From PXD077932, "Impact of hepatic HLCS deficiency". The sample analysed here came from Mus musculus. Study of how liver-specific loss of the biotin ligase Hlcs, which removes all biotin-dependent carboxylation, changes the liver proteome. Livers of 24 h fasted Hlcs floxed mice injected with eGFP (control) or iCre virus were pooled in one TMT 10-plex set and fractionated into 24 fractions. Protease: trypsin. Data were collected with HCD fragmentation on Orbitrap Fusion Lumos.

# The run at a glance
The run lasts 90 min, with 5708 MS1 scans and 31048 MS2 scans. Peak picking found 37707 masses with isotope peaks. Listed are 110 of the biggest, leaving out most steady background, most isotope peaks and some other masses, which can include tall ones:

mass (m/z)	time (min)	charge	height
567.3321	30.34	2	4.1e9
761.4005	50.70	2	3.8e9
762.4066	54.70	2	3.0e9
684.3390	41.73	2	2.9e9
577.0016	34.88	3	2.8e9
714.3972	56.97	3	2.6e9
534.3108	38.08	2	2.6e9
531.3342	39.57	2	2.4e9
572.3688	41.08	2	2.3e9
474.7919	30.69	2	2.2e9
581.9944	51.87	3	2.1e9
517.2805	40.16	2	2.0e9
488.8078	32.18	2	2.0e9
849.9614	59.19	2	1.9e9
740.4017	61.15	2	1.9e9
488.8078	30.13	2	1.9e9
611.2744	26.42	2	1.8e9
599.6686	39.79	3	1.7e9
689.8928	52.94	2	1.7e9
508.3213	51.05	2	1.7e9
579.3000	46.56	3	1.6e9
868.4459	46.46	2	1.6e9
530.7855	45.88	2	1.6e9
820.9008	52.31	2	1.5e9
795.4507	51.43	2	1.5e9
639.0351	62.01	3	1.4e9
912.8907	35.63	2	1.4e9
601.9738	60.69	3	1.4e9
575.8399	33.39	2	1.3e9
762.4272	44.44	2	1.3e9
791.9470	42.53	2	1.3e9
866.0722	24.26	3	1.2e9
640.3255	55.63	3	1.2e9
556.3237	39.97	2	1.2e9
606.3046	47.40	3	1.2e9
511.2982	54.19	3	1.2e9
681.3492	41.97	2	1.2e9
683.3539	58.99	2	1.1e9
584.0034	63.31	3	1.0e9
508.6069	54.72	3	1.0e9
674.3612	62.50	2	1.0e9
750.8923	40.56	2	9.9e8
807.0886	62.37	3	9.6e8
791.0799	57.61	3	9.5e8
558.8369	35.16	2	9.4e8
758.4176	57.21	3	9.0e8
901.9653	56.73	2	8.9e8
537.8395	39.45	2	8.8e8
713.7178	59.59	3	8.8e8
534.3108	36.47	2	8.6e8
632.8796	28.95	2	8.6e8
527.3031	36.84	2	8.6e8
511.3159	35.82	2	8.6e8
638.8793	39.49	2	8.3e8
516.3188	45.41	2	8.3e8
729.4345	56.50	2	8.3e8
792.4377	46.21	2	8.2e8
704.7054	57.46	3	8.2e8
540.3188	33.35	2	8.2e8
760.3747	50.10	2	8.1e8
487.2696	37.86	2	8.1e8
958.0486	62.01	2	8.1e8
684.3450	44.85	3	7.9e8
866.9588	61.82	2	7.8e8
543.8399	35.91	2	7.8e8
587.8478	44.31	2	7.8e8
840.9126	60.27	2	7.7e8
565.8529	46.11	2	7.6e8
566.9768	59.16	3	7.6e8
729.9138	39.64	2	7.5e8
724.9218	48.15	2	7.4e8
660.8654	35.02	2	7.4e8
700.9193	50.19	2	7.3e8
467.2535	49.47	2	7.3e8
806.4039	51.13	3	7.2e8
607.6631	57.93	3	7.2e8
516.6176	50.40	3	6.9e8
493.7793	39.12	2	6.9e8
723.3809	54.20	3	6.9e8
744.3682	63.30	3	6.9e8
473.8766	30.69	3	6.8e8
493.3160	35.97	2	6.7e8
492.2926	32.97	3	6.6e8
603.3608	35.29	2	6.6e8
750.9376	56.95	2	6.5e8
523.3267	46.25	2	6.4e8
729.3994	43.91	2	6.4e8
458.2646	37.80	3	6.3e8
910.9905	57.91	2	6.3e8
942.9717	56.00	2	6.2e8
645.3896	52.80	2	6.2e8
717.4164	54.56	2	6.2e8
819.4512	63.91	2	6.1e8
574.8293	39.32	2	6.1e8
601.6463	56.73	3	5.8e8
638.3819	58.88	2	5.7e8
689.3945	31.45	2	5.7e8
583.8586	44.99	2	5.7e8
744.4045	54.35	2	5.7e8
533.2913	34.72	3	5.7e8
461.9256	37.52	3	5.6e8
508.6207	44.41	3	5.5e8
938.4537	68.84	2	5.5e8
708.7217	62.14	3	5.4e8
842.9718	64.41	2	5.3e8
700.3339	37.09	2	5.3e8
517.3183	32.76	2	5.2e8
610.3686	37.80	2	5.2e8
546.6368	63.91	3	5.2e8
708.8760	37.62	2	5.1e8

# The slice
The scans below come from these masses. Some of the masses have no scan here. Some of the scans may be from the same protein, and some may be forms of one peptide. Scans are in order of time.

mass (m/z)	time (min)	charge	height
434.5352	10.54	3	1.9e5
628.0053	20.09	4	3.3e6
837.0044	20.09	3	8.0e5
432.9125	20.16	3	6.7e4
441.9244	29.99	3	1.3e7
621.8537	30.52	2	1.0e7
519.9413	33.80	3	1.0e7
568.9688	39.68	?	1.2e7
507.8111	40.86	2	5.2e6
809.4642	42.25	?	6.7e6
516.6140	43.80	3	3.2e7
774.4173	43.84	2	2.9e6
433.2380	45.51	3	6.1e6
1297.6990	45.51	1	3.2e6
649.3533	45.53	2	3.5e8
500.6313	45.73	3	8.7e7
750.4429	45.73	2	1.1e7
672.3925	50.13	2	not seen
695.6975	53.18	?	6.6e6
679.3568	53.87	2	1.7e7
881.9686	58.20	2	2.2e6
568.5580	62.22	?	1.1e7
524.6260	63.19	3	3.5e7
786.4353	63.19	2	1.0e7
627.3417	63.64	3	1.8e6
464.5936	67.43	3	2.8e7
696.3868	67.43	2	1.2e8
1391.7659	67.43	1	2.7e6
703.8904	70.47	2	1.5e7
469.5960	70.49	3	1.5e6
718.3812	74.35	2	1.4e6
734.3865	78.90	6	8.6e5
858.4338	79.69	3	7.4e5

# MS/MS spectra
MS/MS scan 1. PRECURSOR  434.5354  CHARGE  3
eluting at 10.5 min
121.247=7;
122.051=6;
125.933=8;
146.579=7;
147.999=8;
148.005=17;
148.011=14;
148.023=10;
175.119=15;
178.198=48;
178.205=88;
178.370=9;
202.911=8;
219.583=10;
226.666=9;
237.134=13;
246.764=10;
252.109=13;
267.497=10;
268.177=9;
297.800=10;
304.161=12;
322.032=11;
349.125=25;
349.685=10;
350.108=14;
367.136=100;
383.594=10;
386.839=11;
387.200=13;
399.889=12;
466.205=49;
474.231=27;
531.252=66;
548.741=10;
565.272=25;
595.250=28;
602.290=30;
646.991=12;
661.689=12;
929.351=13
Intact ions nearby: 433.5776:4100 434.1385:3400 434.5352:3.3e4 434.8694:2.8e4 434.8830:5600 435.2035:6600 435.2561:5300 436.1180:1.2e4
Fragment matches:
mz,ion
175.119,y1 +R
304.161,y2 +E
595.250,y5 +GSM(+15.99)
367.136,b3 +DNH
466.205,b4 +V
565.272,b5 +V
387.200,y3-CH4SO
474.231,y4-CH4SO
531.252,y5-CH4SO
602.290,y6-CH4SO
349.125,b3-H2O
350.108,b3-NH3
Call: DNHVVAAGSM(+15.99)ER, 99%
Protein: Nicotinate-nucleotide pyrophosphorylase [carboxylating] (Qprt, Q91X91)

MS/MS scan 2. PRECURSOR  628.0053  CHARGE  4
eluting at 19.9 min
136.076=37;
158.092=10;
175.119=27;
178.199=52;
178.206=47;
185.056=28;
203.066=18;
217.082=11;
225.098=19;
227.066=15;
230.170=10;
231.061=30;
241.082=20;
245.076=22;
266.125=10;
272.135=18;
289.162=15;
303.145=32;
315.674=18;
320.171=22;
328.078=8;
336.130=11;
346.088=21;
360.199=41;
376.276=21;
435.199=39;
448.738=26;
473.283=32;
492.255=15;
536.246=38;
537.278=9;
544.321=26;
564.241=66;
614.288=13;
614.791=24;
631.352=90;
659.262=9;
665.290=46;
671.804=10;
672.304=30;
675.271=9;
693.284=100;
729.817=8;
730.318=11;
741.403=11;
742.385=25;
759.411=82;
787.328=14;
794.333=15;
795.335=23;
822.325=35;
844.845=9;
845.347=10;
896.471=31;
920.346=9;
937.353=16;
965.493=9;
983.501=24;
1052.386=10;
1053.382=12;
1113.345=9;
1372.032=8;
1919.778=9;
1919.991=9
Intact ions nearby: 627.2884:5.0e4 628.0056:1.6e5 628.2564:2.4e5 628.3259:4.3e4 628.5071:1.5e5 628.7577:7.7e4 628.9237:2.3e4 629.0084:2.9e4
Fragment matches:
mz,ion
175.119,y1 +R
289.162,y2 +N
360.199,y3 +A
473.283,y4 +L
544.321,y5 +A
631.352,y6 +S
759.411,y7 +Q
896.471,y8 +H
448.738,y8++
983.501,y9 +S
492.255,y9++
614.288,y11++ +DE
671.804,y12++ +D
320.171,b2 +YR
435.199,b3 +D
564.241,b4 +E
693.284,b5 +E
822.325,b6 +E
937.353,b7 +D
1052.386,b8 +D
158.092,y1-NH3
272.135,y2-NH3
741.403,y7-H2O
742.385,y7-NH3
965.493,y9-H2O
303.145,b2-NH3
675.271,b5-H2O
536.246,a4
665.290,a5
794.333,a6
203.066,internal DD-CO
217.082,internal ES
225.098,internal SH
227.066,internal DE-H2O
231.061,internal DD
245.076,internal DE
266.125,internal HQ
346.088,internal DDD
136.076,imm(Y)
1053.382,b8 isotope
Call: YRDEEEDDDDDESHQSALANR, 99%
Protein: Phosphatase and actin regulator 4 (Phactr4, Q501J7)

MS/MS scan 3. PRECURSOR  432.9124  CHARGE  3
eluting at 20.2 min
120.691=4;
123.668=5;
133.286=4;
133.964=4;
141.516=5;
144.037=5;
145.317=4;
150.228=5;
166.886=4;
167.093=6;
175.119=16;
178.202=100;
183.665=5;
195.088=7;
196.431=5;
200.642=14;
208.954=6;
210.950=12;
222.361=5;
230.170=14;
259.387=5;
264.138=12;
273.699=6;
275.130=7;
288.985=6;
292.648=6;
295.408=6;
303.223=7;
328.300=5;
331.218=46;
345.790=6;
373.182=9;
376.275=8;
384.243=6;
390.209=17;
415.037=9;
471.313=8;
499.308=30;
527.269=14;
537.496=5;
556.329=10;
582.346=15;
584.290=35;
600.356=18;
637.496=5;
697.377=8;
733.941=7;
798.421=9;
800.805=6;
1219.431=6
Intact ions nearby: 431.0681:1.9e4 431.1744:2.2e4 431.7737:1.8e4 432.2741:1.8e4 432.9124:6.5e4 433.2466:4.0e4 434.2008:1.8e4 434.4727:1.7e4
Fragment matches:
mz,ion
175.119,y1 +R
390.209,y3 +NT
527.269,y4 +H
264.138,y4++
584.290,y5 +G
292.648,y5++
697.377,y6 +L
798.421,y7 +T
331.218,b1 +(+229.16)-T
499.308,b3 +PA
600.356,b4 +T
373.182,y3-NH3
582.346,b4-H2O
303.223,a1
471.313,a3
167.093,internal GH-CO
195.088,internal GH
230.170,intact tag
Call: (+229.16)-TPATLGHNTR, 99%
Protein: UDP-glucuronosyltransferase 2B17 (Ugt2b17, P17717)

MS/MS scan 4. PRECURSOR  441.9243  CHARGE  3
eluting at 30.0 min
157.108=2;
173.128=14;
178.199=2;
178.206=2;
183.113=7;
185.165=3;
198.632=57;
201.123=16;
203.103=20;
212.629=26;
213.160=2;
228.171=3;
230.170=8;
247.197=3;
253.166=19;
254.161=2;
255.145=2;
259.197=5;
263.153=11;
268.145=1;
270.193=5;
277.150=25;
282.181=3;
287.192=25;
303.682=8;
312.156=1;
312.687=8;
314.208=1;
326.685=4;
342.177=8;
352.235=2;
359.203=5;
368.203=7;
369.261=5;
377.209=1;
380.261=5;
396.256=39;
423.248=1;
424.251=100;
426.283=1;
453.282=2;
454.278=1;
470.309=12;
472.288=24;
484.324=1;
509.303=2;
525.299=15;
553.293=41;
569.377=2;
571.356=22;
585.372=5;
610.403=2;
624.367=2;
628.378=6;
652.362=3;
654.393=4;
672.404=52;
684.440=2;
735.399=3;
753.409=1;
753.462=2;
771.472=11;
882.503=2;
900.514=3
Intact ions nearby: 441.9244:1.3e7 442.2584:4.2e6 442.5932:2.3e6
Fragment matches:
mz,ion
203.103,y2 +PS
359.203,y3 +R
472.288,y4 +L
571.356,y5 +V
672.404,y6 +T
771.472,y7 +V
900.514,y8 +E
287.192,b1 +(+229.16)-G
424.251,b2 +H
212.629,b2++
553.293,b3 +E
277.150,b3++
652.362,b4 +V
326.685,b4++
753.409,b5 +T
377.209,b5++
342.177,y3-NH3
454.278,y4-H2O
654.393,y6-H2O
753.462,y7-H2O
882.503,y8-H2O
268.145,b3-H2O++
735.399,b5-H2O
368.203,b5-H2O++
259.197,a1
396.256,a2
525.299,a3
624.367,a4
173.128,internal VT-CO
183.113,internal VT-H2O
185.165,internal VL-CO
201.123,internal VT
213.160,internal VL
254.161,internal RP
270.193,internal LR
314.208,internal TVL
369.261,internal VLR
470.309,internal TVLR
230.170,intact tag
Call: (+229.16)-GHEVTVLRPS, 99%
Protein: UDP-glucuronosyltransferase 2B17 (Ugt2b17, P17717)

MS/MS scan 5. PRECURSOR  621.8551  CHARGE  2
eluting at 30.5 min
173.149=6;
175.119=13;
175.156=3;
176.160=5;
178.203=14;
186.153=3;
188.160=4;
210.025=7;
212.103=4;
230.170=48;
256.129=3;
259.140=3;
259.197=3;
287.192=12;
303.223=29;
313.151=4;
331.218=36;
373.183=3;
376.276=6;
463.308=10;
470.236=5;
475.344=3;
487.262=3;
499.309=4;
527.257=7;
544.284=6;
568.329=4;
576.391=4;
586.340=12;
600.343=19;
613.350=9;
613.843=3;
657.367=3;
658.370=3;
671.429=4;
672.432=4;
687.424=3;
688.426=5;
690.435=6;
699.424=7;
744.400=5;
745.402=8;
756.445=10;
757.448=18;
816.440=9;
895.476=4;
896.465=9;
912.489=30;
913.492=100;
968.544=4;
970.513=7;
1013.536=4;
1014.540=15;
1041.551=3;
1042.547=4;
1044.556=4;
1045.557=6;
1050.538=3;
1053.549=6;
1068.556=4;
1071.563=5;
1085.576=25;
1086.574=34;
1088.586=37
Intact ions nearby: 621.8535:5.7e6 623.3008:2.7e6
Fragment matches:
mz,ion
175.119,y1 +R
487.262,y4 +PNT
544.284,y5 +G
657.367,y6 +L
744.400,y7 +S
912.489,y9 +PA
331.218,b1 +(+229.16)-T
499.309,b3 +PA
586.340,b4 +S
699.424,b5 +L
756.445,b6 +G
259.140,y2-NH3
373.183,y3-NH3
470.236,y4-NH3
527.257,y5-NH3
568.329,b4-H2O
303.223,a1
671.429,a5
256.129,internal PAS
313.151,internal PNT
230.170,intact tag
Call: (+229.16)-TPASLGPNTR, 99%
Protein: a variant or close relative of UDP-glucuronosyltransferase 2B17 (Ugt2b17, P17717)

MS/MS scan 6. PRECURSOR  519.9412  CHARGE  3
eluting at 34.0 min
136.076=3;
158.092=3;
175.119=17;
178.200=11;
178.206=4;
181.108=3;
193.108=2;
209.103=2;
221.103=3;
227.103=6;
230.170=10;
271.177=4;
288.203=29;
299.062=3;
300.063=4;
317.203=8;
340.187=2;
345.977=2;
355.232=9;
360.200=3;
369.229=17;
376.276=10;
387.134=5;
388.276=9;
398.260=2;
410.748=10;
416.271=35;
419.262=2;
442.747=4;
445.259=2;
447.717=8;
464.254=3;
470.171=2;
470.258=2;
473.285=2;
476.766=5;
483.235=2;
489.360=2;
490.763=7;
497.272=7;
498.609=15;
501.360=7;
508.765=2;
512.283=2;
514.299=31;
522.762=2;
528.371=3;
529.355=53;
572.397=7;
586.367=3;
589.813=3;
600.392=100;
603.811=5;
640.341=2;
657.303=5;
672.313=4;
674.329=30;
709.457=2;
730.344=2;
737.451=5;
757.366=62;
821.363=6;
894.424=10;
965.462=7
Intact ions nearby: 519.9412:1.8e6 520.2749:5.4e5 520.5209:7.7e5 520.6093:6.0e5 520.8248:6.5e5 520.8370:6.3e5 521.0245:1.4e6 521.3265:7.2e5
Fragment matches:
mz,ion
175.119,y1 +R
288.203,y2 +I
514.299,y4 +PE
674.329,y5 +C(+57.02)
821.363,y6 +M(+15.99)
317.203,b1 +(+229.16)-S
416.271,b2 +V
529.355,b3 +I
600.392,b4 +A
737.451,b5 +H
369.229,b5++
442.747,b6++ +M(+15.99)
522.762,b7++ +C(+57.02)
158.092,y1-NH3
271.177,y2-NH3
497.272,y4-NH3
657.303,y5-NH3
757.366,y6-CH4SO
894.424,y7-CH4SO
965.462,y8-CH4SO
398.260,b2-H2O
388.276,a2
501.360,a3
572.397,a4
709.457,a5
498.609,p-CH4SO+++
181.108,internal AH-CO
209.103,internal AH
227.103,internal PE
340.187,internal PEI
387.134,internal C(+57.02)PE
230.170,intact tag
Call: (+229.16)-SVIAHM(+15.99)C(+57.02)PEIR, 99%
Protein: UDP-glucose 6-dehydrogenase (Ugdh, O70475)

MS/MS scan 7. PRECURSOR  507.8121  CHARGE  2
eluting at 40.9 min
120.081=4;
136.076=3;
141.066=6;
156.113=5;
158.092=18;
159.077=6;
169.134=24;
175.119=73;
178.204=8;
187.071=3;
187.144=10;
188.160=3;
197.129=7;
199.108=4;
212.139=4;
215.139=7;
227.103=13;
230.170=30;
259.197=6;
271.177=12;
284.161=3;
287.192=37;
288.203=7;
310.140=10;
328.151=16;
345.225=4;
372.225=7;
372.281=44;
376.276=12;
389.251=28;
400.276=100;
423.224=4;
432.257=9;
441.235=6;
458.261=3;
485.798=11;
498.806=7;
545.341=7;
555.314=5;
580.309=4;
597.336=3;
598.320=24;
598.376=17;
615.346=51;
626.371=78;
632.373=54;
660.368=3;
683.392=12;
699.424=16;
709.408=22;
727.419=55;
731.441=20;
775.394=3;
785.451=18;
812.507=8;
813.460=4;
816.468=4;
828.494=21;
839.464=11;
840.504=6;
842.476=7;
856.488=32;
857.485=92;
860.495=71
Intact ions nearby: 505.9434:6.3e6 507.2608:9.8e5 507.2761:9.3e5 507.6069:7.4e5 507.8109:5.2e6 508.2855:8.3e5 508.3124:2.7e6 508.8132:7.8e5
Fragment matches:
mz,ion
175.119,y1 +R
288.203,y2 +L
389.251,y3 +T
615.346,y5 +PE
287.192,b1 +(+229.16)-G
400.276,b2 +I
626.371,b4 +PE
727.419,b5 +T
840.504,b6 +L
158.092,y1-NH3
271.177,y2-NH3
372.225,y3-NH3
597.336,y5-H2O
598.320,y5-NH3
709.408,b5-H2O
259.197,a1
372.281,a2
598.376,a4
699.424,a5
812.507,a6
498.806,p-H2O++
187.144,internal TL-CO
197.129,internal TL-H2O
199.108,internal PE-CO
215.139,internal TL
227.103,internal PE
310.140,internal PET-H2O
328.151,internal PET
441.235,internal IPET
230.170,intact tag
Call: (+229.16)-GIPETLR, 98%
Protein: TBC1 domain family member 8B (Tbc1d8b, A3KGB4)

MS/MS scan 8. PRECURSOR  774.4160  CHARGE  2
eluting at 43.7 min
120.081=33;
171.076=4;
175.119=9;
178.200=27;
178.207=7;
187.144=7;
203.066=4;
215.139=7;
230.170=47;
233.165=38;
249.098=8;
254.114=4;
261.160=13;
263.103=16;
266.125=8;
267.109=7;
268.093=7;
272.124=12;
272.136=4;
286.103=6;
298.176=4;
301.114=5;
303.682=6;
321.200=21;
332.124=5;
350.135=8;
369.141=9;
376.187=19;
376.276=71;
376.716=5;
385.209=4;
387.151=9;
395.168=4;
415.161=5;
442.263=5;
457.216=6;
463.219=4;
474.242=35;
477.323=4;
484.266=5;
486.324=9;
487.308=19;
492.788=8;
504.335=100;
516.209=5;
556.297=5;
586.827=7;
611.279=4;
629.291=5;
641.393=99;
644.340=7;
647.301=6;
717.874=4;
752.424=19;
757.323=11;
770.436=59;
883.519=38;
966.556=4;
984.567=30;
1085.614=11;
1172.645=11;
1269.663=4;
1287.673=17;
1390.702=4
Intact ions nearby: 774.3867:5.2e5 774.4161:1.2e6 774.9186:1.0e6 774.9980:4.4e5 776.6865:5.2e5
Fragment matches:
mz,ion
376.276,y1 +K(+229.16)
504.335,y2 +Q
641.393,y3 +H
770.436,y4 +E
883.519,y5 +L
442.263,y5++
984.567,y6 +T
492.788,y6++
1085.614,y7 +T
1172.645,y8 +S
586.827,y8++
1287.673,y9 +D
644.340,y9++
717.874,y10++ +F
261.160,b2 +LF
376.187,b3 +D
463.219,b4 +S
486.324,y2-H2O
487.308,y2-NH3
752.424,y4-H2O
966.556,y6-H2O
1269.663,y9-H2O
647.301,b6-H2O
233.165,a2
187.144,internal TL-CO
203.066,internal DS
215.139,internal TL
249.098,internal EH-H2O
263.103,internal FD
266.125,internal HQ
267.109,internal EH
332.124,internal FDS-H2O
350.135,internal FDS
395.168,internal EHQ
120.081,imm(F)
230.170,intact tag
Call: LFDSTTLEHQK(+229.16), 99%
Protein: Eukaryotic translation initiation factor 3 subunit I (Eif3i, Q9QZD9)

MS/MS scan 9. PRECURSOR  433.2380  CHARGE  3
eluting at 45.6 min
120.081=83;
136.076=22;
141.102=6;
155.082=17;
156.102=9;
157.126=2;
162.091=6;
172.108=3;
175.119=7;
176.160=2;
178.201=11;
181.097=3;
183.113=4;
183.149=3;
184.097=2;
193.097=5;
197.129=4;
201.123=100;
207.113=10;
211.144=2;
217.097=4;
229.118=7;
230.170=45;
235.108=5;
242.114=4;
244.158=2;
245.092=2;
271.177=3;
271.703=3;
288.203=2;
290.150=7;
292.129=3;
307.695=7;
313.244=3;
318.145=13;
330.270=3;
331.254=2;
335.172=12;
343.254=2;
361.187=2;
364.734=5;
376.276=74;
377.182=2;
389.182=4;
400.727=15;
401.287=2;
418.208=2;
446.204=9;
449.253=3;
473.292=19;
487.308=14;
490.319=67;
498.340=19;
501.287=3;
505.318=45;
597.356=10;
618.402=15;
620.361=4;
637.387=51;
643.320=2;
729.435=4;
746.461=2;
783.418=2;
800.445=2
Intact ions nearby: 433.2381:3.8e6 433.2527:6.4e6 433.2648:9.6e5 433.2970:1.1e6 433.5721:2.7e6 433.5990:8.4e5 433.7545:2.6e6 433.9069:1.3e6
Fragment matches:
mz,ion
376.276,y1 +K(+229.16)
505.318,y2 +E
618.402,y3 +I
746.461,y4 +Q
235.108,b2 +FS
389.182,b4 +PG
487.308,y2-H2O
244.158,y2-H2O++
729.435,y4-NH3
217.097,b2-H2O
207.113,a2
361.187,a4
242.114,internal SPG
318.145,internal PGY
446.204,internal PGYQ
120.081,imm(F)
136.076,imm(Y)
230.170,intact tag
Call: FSPGYQIEK(+229.16), 99%
Protein: UDP-glucuronosyltransferase 2B17 (Ugt2b17, P17717)

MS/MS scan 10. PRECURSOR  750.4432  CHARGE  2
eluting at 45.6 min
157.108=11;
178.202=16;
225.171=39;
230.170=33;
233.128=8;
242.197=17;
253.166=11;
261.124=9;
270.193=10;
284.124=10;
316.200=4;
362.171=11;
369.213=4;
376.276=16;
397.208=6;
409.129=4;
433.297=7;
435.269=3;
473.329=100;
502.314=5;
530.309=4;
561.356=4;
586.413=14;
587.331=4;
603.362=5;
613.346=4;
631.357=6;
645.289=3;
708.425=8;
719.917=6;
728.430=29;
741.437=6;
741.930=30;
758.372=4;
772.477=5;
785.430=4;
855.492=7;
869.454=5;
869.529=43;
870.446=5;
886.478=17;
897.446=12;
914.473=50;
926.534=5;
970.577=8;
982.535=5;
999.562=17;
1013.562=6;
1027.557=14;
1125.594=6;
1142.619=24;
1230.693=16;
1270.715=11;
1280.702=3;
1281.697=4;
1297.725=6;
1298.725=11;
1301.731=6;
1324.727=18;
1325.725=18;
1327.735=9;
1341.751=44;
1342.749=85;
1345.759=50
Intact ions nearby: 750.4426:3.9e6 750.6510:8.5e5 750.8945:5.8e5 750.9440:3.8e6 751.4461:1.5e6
Fragment matches:
mz,ion
376.276,y1 +K(+229.16)
473.329,y2 +P
586.413,y3 +I
772.477,y5 +GE
869.529,y6 +P
435.269,y6++
970.577,y7 +T
1230.693,y9 +PY
270.193,b2 +RI
530.309,b4 +PY
631.357,b5 +T
785.430,b7 +PG
914.473,b8 +E
1027.557,b9 +I
253.166,b2-NH3
613.346,b5-H2O
897.446,b8-NH3
242.197,a2
502.314,a4
603.362,a5
886.478,a8
999.562,a9
741.437,p-H2O++
741.930,p-NH3++
284.124,internal PGE
362.171,internal PYT
397.208,internal PGEI
645.289,internal PYTPGE
230.170,intact tag
Call: RIPYTPGEIPK(+229.16), 99%
Protein: UDP-glucose 6-dehydrogenase (Ugdh, O70475)

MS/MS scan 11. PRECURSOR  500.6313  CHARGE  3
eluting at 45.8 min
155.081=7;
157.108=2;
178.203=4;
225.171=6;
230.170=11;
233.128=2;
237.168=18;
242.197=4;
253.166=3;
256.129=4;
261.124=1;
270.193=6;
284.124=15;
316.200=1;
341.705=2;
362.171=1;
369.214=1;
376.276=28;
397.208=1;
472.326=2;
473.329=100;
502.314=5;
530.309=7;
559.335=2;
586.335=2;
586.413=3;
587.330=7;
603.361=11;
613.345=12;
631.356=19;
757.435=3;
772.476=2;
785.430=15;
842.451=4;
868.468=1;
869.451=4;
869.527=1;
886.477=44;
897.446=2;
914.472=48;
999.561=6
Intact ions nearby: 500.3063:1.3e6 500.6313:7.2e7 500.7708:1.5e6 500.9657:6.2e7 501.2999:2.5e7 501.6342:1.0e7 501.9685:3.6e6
The same neutral mass as scan 10, at another charge and at about the same time. Shared peaks include that scan's b5, b7, b8, y1, y2, y3, y5 and y6.
Fragment matches:
mz,ion
376.276,y1 +K(+229.16)
473.329,y2 +P
237.168,y2++
586.413,y3 +I
772.476,y5 +GE
869.527,y6 +P
270.193,b2 +RI
530.309,b4 +PY
631.356,b5 +T
785.430,b7 +PG
914.472,b8 +E
253.166,b2-NH3
613.345,b5-H2O
897.446,b8-NH3
242.197,a2
502.314,a4
603.361,a5
757.435,a7
886.477,a8
155.081,internal PG
233.128,internal PY-CO
256.129,internal TPG
261.124,internal PY
284.124,internal PGE
362.171,internal PYT
397.208,internal PGEI
230.170,intact tag
Call: RIPYTPGEIPK(+229.16), 99%
Protein: UDP-glucose 6-dehydrogenase (Ugdh, O70475)

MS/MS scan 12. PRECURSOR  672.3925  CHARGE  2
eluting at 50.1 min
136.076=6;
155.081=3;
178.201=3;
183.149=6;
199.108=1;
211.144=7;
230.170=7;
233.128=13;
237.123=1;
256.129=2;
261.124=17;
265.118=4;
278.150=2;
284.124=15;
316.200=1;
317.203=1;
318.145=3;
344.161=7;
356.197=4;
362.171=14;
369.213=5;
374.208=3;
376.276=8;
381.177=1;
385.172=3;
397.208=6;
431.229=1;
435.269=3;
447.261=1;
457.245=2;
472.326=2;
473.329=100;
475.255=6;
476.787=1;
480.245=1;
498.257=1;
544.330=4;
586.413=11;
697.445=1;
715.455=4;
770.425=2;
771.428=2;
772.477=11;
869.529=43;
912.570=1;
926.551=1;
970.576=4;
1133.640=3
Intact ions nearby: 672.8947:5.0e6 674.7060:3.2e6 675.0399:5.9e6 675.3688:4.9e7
Compared with scan 10, this peptide measures about 156.10 Da lighter. Recurring here: scan 10's y1, y2, y3, y5, y6, y6++ and y7. Moved by the same mass: that scan's b4 to 374.208 (b3 here), b5 to 475.255 (b4 here).
Fragment matches:
mz,ion
376.276,y1 +K(+229.16)
473.329,y2 +P
586.413,y3 +I
715.455,y4 +E
772.477,y5 +G
869.529,y6 +P
435.269,y6++
970.576,y7 +T
1133.640,y8 +Y
211.144,b2 +IP
374.208,b3 +Y
475.255,b4 +T
697.445,y4-H2O
476.787,y7-H2O++
356.197,b3-H2O
457.245,b4-H2O
183.149,a2
447.261,a4
155.081,internal PG
199.108,internal TP
233.128,internal PY-CO
237.123,internal YT-CO
256.129,internal TPG
261.124,internal PY
265.118,internal YT
284.124,internal PGE
344.161,internal PYT-H2O
362.171,internal PYT
385.172,internal TPGE
397.208,internal PGEI
136.076,imm(Y)
230.170,intact tag
Call: IPYTPGEIPK(+229.16), 99%
Protein: UDP-glucose 6-dehydrogenase (Ugdh, O70475)

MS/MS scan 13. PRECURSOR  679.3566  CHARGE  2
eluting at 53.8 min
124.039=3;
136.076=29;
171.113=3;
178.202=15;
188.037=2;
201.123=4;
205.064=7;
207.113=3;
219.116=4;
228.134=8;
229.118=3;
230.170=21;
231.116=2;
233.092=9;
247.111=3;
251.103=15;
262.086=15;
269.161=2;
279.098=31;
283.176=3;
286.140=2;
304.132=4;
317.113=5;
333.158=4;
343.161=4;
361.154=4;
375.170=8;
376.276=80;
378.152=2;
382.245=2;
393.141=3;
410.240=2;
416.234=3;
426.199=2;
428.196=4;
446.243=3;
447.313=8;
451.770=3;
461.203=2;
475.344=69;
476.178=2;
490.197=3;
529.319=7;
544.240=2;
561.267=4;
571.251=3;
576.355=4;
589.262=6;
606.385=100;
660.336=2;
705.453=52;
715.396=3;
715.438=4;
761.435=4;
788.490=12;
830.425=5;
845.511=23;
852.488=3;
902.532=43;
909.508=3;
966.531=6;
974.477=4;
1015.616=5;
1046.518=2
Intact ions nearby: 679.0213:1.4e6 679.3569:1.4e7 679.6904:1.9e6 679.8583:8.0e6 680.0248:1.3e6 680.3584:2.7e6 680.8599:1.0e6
Fragment matches:
mz,ion
376.276,y1 +K(+229.16)
475.344,y2 +V
606.385,y3 +M
705.453,y4 +V
852.488,y5 +M(+15.99)
909.508,y6 +G
966.531,y7 +G
279.098,b2 +YD
788.490,y5-CH4SO
845.511,y6-CH4SO
902.532,y7-CH4SO
1015.616,y8-CH4SO
589.262,b6-CH4SO
251.103,a2
171.113,internal LG
201.123,internal DL-CO
205.064,internal GM(+15.99)
219.116,internal M(+15.99)V-CO
228.134,internal LGG
229.118,internal DL
231.116,internal VM
247.111,internal M(+15.99)V
262.086,internal GGM(+15.99)
286.140,internal DLG
304.132,internal GM(+15.99)V
343.161,internal DLGG
361.154,internal GGM(+15.99)V
375.170,internal LGGM(+15.99)
378.152,internal M(+15.99)VM
136.076,imm(Y)
230.170,intact tag
Call: YDLGGM(+15.99)VMVK(+229.16), 99%
Protein: Nicotinate-nucleotide pyrophosphorylase [carboxylating] (Qprt, Q91X91)

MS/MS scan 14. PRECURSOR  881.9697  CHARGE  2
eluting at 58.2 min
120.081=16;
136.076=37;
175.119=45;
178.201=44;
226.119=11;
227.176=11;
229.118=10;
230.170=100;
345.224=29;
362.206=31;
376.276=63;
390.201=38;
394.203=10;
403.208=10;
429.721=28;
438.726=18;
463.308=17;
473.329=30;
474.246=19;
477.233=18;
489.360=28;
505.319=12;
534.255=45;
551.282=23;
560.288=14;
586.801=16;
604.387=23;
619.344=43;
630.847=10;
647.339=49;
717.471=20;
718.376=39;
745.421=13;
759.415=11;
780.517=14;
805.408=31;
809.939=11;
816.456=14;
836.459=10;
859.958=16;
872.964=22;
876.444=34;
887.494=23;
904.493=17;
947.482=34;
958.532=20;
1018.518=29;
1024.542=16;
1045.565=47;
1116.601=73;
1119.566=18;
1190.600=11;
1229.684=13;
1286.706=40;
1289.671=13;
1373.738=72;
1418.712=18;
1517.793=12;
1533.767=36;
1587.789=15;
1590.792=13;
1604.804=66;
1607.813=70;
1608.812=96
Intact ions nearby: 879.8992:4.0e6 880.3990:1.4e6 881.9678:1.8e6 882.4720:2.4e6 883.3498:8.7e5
Fragment matches:
mz,ion
175.119,y1 +R
345.224,y3 +VA
745.421,y7
816.456,y8 +A
887.494,y9 +A
958.532,y10 +A
1045.565,y11 +S
1116.601,y12 +A
1229.684,y13 +I
1286.706,y14 +G
1373.738,y15 +S
390.201,b1 +(+229.16)-C(+57.02)
477.233,b2 +S
534.255,b3 +G
647.339,b4 +I
718.376,b5 +A
805.408,b6 +S
876.444,b7 +A
947.482,b8 +A
1018.518,b9 +A
1119.566,b10 +T
1190.600,b11 +A
1289.671,b12 +V
1418.712,b13 +E
1517.793,b14 +V
362.206,a1
619.344,a4
872.964,p-H2O++
229.118,internal VE
230.170,intact tag
Call: (+229.16)-C(+57.02)SGIASAAATAVEVAR, 99%
Protein: Nicotinate-nucleotide pyrophosphorylase [carboxylating] (Qprt, Q91X91)

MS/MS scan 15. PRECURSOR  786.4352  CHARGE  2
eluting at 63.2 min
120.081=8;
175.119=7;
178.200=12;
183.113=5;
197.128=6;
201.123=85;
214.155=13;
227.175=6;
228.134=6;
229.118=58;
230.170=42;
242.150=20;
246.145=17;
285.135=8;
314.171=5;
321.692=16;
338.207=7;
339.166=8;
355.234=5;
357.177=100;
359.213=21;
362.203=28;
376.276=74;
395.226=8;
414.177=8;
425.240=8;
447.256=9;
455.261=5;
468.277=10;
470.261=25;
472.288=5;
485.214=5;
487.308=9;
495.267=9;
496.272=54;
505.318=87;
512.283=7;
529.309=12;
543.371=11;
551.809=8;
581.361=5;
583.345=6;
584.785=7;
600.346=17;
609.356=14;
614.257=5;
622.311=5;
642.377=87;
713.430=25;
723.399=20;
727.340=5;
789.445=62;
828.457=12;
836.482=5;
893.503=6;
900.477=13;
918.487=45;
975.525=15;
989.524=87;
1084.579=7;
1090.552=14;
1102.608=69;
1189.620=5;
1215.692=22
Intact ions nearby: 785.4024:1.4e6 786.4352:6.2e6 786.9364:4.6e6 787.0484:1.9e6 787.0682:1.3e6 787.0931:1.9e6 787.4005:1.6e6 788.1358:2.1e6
Fragment matches:
mz,ion
376.276,y1 +K(+229.16)
505.318,y2 +E
642.377,y3 +H
789.445,y4 +F
918.487,y5 +E
989.524,y6 +A
495.267,y6++
1102.608,y7 +L
551.809,y7++
1215.692,y8 +I
229.118,b2 +DL
357.177,b3 +Q
470.261,b4 +I
583.345,b5 +L
487.308,y2-H2O
900.477,y5-H2O
339.166,b3-H2O
201.123,a2
214.155,internal LQ-CO
227.175,internal IL
242.150,internal LQ
285.135,internal FH
314.171,internal LAE
355.234,internal LQI
414.177,internal EFH
485.214,internal AEFH
120.081,imm(F)
230.170,intact tag
Call: DLQILAEFHEK(+229.16), 99%
Protein: Serine (or cysteine) peptidase inhibitor, clade A, member 3K (Serpina3k, A0A0R4J0I1) (or a close relative)

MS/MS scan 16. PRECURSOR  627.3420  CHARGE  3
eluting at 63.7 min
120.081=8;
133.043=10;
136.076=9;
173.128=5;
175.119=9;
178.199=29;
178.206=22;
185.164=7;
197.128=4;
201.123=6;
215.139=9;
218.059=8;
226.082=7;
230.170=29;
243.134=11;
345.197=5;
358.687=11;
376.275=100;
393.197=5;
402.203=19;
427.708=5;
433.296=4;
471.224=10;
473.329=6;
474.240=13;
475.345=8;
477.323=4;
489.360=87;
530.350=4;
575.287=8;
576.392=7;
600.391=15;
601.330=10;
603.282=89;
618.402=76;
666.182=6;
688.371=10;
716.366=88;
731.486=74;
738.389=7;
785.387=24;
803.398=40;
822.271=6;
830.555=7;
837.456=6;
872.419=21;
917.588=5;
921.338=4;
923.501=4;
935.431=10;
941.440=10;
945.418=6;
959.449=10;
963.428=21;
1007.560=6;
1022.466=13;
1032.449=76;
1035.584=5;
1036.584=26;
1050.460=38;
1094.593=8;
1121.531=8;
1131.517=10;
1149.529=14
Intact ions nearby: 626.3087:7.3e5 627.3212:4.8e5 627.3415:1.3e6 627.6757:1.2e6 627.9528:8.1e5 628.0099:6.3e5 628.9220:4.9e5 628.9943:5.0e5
Fragment matches:
mz,ion
376.275,y1 +K(+229.16)
489.360,y2 +L
618.402,y3 +E
731.486,y4 +L
830.555,y5 +V
917.588,y6 +S
345.197,b1 +(+229.16)-D
474.240,b2 +E
603.282,b3 +E
716.366,b4 +L
803.398,b5 +S
963.428,b6 +C(+57.02)
1050.460,b7 +S
1149.529,b8 +V
600.391,y3-H2O
785.387,b5-H2O
945.418,b6-H2O
1032.449,b7-H2O
1131.517,b8-H2O
575.287,a3
688.371,a4
935.431,a6
1022.466,a7
1121.531,a8
173.128,internal LS-CO
201.123,internal LS
215.139,internal EL-CO
243.134,internal EL
133.043,imm(C(cam))
230.170,intact tag
Call: (+229.16)-DEELSC(+57.02)SVLELK(+229.16), 99%
Protein: Serine (or cysteine) peptidase inhibitor, clade A, member 3K (Serpina3k, A0A0R4J0I1) (or a close relative)

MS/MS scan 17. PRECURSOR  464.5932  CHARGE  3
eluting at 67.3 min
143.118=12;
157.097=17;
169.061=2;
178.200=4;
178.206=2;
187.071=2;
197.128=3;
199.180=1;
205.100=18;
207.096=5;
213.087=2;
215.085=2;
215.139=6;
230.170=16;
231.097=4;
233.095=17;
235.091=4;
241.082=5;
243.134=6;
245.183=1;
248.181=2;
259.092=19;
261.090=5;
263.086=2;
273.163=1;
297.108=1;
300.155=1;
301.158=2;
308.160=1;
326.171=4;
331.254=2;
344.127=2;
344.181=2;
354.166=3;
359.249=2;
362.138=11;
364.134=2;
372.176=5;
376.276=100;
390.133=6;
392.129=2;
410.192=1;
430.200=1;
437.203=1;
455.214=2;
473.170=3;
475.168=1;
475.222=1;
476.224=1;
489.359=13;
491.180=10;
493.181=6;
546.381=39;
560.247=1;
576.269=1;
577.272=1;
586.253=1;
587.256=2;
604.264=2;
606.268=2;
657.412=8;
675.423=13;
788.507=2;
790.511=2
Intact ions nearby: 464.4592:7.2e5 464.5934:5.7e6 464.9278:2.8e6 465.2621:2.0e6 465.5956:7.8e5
Fragment matches:
mz,ion
376.276,y1 +K(+229.16)
489.359,y2 +L
245.183,y2++
546.381,y3 +G
675.423,y4 +E
788.507,y5 +L
233.095,b2 +TM
362.138,b3 +E
491.180,b4 +E
604.264,b5 +I
359.249,y1-NH3
657.412,y4-H2O
215.085,b2-H2O
344.127,b3-H2O
473.170,b4-H2O
586.253,b5-H2O
205.100,a2
576.269,a5
169.061,internal EG-H2O
187.071,internal EG
215.139,internal EI-CO
231.097,internal EE-CO
241.082,internal EE-H2O
243.134,internal EI
259.092,internal EE
261.090,internal ME
300.155,internal LEG
354.166,internal EEI-H2O
372.176,internal EEI
390.133,internal MEE
230.170,intact tag
Call: TMEEILEGLK(+229.16), 99%
Protein: Serine (or cysteine) peptidase inhibitor, clade A, member 3K (Serpina3k, A0A0R4J0I1)

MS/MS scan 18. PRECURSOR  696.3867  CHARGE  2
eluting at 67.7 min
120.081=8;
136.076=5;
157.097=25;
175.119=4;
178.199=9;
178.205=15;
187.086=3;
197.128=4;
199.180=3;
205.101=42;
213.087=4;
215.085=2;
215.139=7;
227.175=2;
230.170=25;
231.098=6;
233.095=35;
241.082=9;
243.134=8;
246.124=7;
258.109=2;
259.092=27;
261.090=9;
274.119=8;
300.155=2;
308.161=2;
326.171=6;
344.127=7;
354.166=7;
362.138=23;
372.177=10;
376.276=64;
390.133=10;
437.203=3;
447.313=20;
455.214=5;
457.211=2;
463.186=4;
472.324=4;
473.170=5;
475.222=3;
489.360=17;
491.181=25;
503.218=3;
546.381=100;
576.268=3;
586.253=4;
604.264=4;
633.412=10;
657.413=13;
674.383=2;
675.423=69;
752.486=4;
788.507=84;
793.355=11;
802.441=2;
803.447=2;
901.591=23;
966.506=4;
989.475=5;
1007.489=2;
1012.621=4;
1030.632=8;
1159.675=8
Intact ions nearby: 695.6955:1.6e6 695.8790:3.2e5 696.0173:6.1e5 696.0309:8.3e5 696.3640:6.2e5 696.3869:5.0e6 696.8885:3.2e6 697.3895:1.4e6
Same neutral mass as scan 17, at another charge and at about the same time. The peaks in common include that scan's b3, b4, b5, y1, y2, y3, y4 and y5.
Fragment matches:
mz,ion
376.276,y1 +K(+229.16)
489.360,y2 +L
546.381,y3 +G
675.423,y4 +E
788.507,y5 +L
901.591,y6 +I
1030.632,y7 +E
1159.675,y8 +E
233.095,b2 +TM
362.138,b3 +E
491.181,b4 +E
604.264,b5 +I
657.413,y4-H2O
1012.621,y7-H2O
215.085,b2-H2O
344.127,b3-H2O
473.170,b4-H2O
586.253,b5-H2O
205.101,a2
463.186,a4
576.268,a5
199.180,internal IL-CO
215.139,internal EI-CO
227.175,internal IL
231.098,internal EE-CO
241.082,internal EE-H2O
243.134,internal EI
259.092,internal EE
261.090,internal ME
300.155,internal LEG
354.166,internal EEI-H2O
372.177,internal EEI
390.133,internal MEE
503.218,internal MEEI
230.170,intact tag
Call: TMEEILEGLK(+229.16), 99%
Protein: Serine (or cysteine) peptidase inhibitor, clade A, member 3K (Serpina3k, A0A0R4J0I1)

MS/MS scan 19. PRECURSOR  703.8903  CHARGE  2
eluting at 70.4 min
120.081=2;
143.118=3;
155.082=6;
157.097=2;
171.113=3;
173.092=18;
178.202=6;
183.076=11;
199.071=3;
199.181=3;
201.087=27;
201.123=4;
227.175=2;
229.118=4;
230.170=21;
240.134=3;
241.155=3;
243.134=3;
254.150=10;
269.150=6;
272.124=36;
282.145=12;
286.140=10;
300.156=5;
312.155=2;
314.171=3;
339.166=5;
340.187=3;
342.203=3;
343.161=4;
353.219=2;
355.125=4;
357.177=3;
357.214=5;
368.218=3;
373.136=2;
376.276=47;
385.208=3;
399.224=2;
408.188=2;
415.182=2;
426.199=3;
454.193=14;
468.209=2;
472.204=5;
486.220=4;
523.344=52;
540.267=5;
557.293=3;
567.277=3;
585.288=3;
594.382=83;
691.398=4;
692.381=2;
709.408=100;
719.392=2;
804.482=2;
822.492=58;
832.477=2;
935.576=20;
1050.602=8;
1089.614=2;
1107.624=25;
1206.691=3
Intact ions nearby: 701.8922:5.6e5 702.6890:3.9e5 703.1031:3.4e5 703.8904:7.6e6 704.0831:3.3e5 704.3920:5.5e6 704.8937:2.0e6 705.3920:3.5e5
Fragment matches:
mz,ion
376.276,y1 +K(+229.16)
523.344,y2 +F
594.382,y3 +A
709.408,y4 +D
822.492,y5 +L
935.576,y6 +L
1050.602,y7 +D
1107.624,y8 +G
1206.691,y9 +V
201.087,b2 +EA
300.156,b3 +V
357.177,b4 +G
472.204,b5 +D
585.288,b6 +L
691.398,y4-H2O
692.381,y4-NH3
804.482,y5-H2O
1089.614,y8-H2O
183.076,b2-H2O
282.145,b3-H2O
339.166,b4-H2O
454.193,b5-H2O
567.277,b6-H2O
173.092,a2
557.293,a6
143.118,internal AV-CO
157.097,internal VG
171.113,internal AV
199.181,internal LL-CO
201.123,internal DL-CO
227.175,internal LL
229.118,internal DL
272.124,internal VGD
286.140,internal GDL
342.203,internal DLL
343.161,internal AVGD
385.208,internal VGDL
399.224,internal GDLL
120.081,imm(F)
230.170,intact tag
Call: EAVGDLLDAFK(+229.16), 99%
Protein: Eukaryotic translation initiation factor 4 gamma 1 (Eif4g1, Q6NZJ6)

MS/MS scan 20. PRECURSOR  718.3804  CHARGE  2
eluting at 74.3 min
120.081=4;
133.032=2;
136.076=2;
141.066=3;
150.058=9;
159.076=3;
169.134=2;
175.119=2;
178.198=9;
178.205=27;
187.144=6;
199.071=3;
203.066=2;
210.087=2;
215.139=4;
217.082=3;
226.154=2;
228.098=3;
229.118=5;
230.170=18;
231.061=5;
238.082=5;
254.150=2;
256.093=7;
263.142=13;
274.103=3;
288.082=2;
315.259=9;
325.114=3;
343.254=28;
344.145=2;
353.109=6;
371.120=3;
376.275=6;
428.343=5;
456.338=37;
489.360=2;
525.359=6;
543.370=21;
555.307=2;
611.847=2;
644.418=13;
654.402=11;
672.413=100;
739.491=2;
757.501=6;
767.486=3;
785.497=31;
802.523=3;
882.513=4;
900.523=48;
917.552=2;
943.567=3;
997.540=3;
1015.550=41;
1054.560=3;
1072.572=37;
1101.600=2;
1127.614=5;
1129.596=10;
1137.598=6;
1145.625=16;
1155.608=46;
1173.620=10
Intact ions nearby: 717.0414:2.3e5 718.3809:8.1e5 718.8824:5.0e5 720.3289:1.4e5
Fragment matches:
mz,ion
150.058,y1 +M
263.142,y2 +L
343.254,b1 +(+229.16)-L
456.338,b2 +I
543.370,b3 +S
672.413,b4 +E
785.497,b5 +L
900.523,b6 +D
1015.550,b7 +D
1072.572,b8 +G
1173.620,b9 +T
525.359,b3-H2O
654.402,b4-H2O
767.486,b5-H2O
882.513,b6-H2O
997.540,b7-H2O
1054.560,b8-H2O
1155.608,b9-H2O
315.259,a1
428.343,a2
644.418,a4
757.501,a5
1145.625,a9
141.066,internal GT-H2O
159.076,internal GT
187.144,internal TL-CO
199.071,internal SE-H2O
203.066,internal DD-CO
215.139,internal TL
217.082,internal SE
229.118,internal LD
231.061,internal DD
256.093,internal DGT-H2O
274.103,internal DGT
288.082,internal DDG
344.145,internal LDD
230.170,intact tag
Call: (+229.16)-LISELDDGTLM, 99%
Protein: Serine (or cysteine) peptidase inhibitor, clade A, member 3K (Serpina3k, A0A0R4J0I1)

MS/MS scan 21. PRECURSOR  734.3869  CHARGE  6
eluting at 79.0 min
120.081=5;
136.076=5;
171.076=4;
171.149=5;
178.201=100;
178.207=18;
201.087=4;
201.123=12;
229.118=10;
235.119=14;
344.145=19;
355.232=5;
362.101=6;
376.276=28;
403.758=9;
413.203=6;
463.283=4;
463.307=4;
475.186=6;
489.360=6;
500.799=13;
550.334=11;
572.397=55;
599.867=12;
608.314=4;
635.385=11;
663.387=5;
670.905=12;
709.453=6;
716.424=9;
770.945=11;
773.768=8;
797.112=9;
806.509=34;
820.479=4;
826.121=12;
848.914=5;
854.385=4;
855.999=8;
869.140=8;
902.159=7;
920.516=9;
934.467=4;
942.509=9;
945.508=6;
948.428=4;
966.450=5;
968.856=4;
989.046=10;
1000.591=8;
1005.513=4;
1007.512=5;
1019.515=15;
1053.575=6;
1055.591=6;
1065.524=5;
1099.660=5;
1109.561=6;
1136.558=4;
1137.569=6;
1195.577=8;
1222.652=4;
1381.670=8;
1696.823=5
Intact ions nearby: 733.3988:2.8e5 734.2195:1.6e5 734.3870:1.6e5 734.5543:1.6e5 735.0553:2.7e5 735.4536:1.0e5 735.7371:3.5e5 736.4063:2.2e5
Fragment matches:
mz,ion
376.276,y1 +K(+229.16)
572.397,y3 +PV
709.453,y4 +H
355.232,y4++
806.509,y5 +P
403.758,y5++
1000.591,y7 +GH
500.799,y7++
1099.660,y8 +V
550.334,y8++
599.867,y9++ +V
635.385,y10++ +A
670.905,y11++ +A
770.945,y13++ +AE
820.479,y14++ +V
855.999,y15++ +A
920.516,y16++ +E
989.046,y17++ +H
1053.575,y18++ +E
797.112,y21+++ +ALV
826.121,y22+++ +S
869.140,y23+++ +E
902.159,y24+++ +V
968.856,y26+++ +AE
201.087,internal AE
201.123,internal LS
229.118,internal EV
235.119,internal HP
Call: (+229.16)-DMLNVSGHLLSTAEVESALVEHEAVAEAAVVGHPHPVK(+229.16), 90%
Protein: Acetyl-coenzyme A synthetase, cytoplasmic (Acss2, Q9QXG4)

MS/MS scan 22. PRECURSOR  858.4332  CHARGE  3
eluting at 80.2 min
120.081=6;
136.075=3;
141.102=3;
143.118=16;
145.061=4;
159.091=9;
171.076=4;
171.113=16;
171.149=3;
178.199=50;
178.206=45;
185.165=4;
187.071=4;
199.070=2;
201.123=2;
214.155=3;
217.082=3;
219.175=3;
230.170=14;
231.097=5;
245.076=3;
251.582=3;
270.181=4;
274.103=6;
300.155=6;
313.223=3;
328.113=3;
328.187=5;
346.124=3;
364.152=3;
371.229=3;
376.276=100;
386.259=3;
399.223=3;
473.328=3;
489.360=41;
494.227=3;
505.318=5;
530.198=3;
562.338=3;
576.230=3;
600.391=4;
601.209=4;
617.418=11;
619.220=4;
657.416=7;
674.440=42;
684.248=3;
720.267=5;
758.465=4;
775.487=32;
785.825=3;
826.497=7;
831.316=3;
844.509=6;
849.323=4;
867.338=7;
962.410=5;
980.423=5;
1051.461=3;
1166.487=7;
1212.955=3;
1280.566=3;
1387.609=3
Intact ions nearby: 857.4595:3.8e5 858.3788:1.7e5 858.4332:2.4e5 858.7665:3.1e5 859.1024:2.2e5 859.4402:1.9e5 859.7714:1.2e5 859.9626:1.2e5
Fragment matches: -
Call: none found

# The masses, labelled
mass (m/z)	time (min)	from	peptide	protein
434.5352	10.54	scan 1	DNHVVAAGSM(+15.99)ER	Qprt
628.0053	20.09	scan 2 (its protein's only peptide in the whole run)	YRDEEEDDDDDESHQSALANR	Phactr4 (rests on one peptide)
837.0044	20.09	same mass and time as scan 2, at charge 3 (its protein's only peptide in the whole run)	YRDEEEDDDDDESHQSALANR	Phactr4 (rests on one peptide)
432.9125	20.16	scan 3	(+229.16)-TPATLGHNTR	Ugt2b17
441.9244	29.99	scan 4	(+229.16)-GHEVTVLRPS	Ugt2b17
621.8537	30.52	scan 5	(+229.16)-TPASLGPNTR	a variant or close relative of Ugt2b17
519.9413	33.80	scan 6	(+229.16)-SVIAHM(+15.99)C(+57.02)PEIR	Ugdh
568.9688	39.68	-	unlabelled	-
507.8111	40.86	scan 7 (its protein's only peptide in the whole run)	(+229.16)-GIPETLR	Tbc1d8b (rests on one peptide)
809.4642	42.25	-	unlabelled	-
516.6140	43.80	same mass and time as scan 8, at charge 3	LFDSTTLEHQK(+229.16)	Eif3i
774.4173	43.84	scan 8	LFDSTTLEHQK(+229.16)	Eif3i
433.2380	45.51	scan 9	FSPGYQIEK(+229.16)	Ugt2b17
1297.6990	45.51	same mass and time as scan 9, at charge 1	FSPGYQIEK(+229.16)	Ugt2b17
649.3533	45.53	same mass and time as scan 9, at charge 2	FSPGYQIEK(+229.16)	Ugt2b17
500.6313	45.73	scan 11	RIPYTPGEIPK(+229.16)	Ugdh
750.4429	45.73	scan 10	RIPYTPGEIPK(+229.16)	Ugdh
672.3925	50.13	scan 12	IPYTPGEIPK(+229.16)	Ugdh
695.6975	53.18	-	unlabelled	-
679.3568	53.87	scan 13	YDLGGM(+15.99)VMVK(+229.16)	Qprt
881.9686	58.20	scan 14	(+229.16)-C(+57.02)SGIASAAATAVEVAR	Qprt
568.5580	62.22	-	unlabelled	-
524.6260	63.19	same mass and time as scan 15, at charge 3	DLQILAEFHEK(+229.16)	Serpina3k (or a close relative)
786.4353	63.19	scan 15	DLQILAEFHEK(+229.16)	Serpina3k (or a close relative)
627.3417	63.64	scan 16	(+229.16)-DEELSC(+57.02)SVLELK(+229.16)	Serpina3k (or a close relative)
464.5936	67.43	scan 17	TMEEILEGLK(+229.16)	Serpina3k
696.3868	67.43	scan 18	TMEEILEGLK(+229.16)	Serpina3k
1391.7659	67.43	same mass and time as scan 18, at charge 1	TMEEILEGLK(+229.16)	Serpina3k
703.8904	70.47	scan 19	EAVGDLLDAFK(+229.16)	Eif4g1
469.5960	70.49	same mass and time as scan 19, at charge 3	EAVGDLLDAFK(+229.16)	Eif4g1
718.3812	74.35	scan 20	(+229.16)-LISELDDGTLM	Serpina3k
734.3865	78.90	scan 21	(+229.16)-DMLNVSGHLLSTAEVESALVEHEAVAEAAVVGHPHPVK(+229.16)	Acss2
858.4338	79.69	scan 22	unlabelled	-

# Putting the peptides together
- Scans 1, 13 and 14: 3 peptides of Nicotinate-nucleotide pyrophosphorylase [carboxylating] (Qprt, Q91X91). These scans cover residues 111-126 and 162-183 of its 299 residues.
- Scans 3, 4, 5 and 9: 4 peptides of UDP-glucuronosyltransferase 2B17 (Ugt2b17, P17717) or of its close relatives.
- Scans 6, 10, 11 and 12: 3 peptides of UDP-glucose 6-dehydrogenase (Ugdh, O70475). These scans cover residues 21-31 and 470-480 of its 493 residues.
- Scans 15, 16, 17, 18 and 20: 4 peptides of Serine (or cysteine) peptidase inhibitor, clade A, member 3K (Serpina3k, A0A0R4J0I1). These scans cover residues 94-103, 145-155, 194-204 and 255-266 of its 418 residues. 2 of the peptides could also come from a close relative.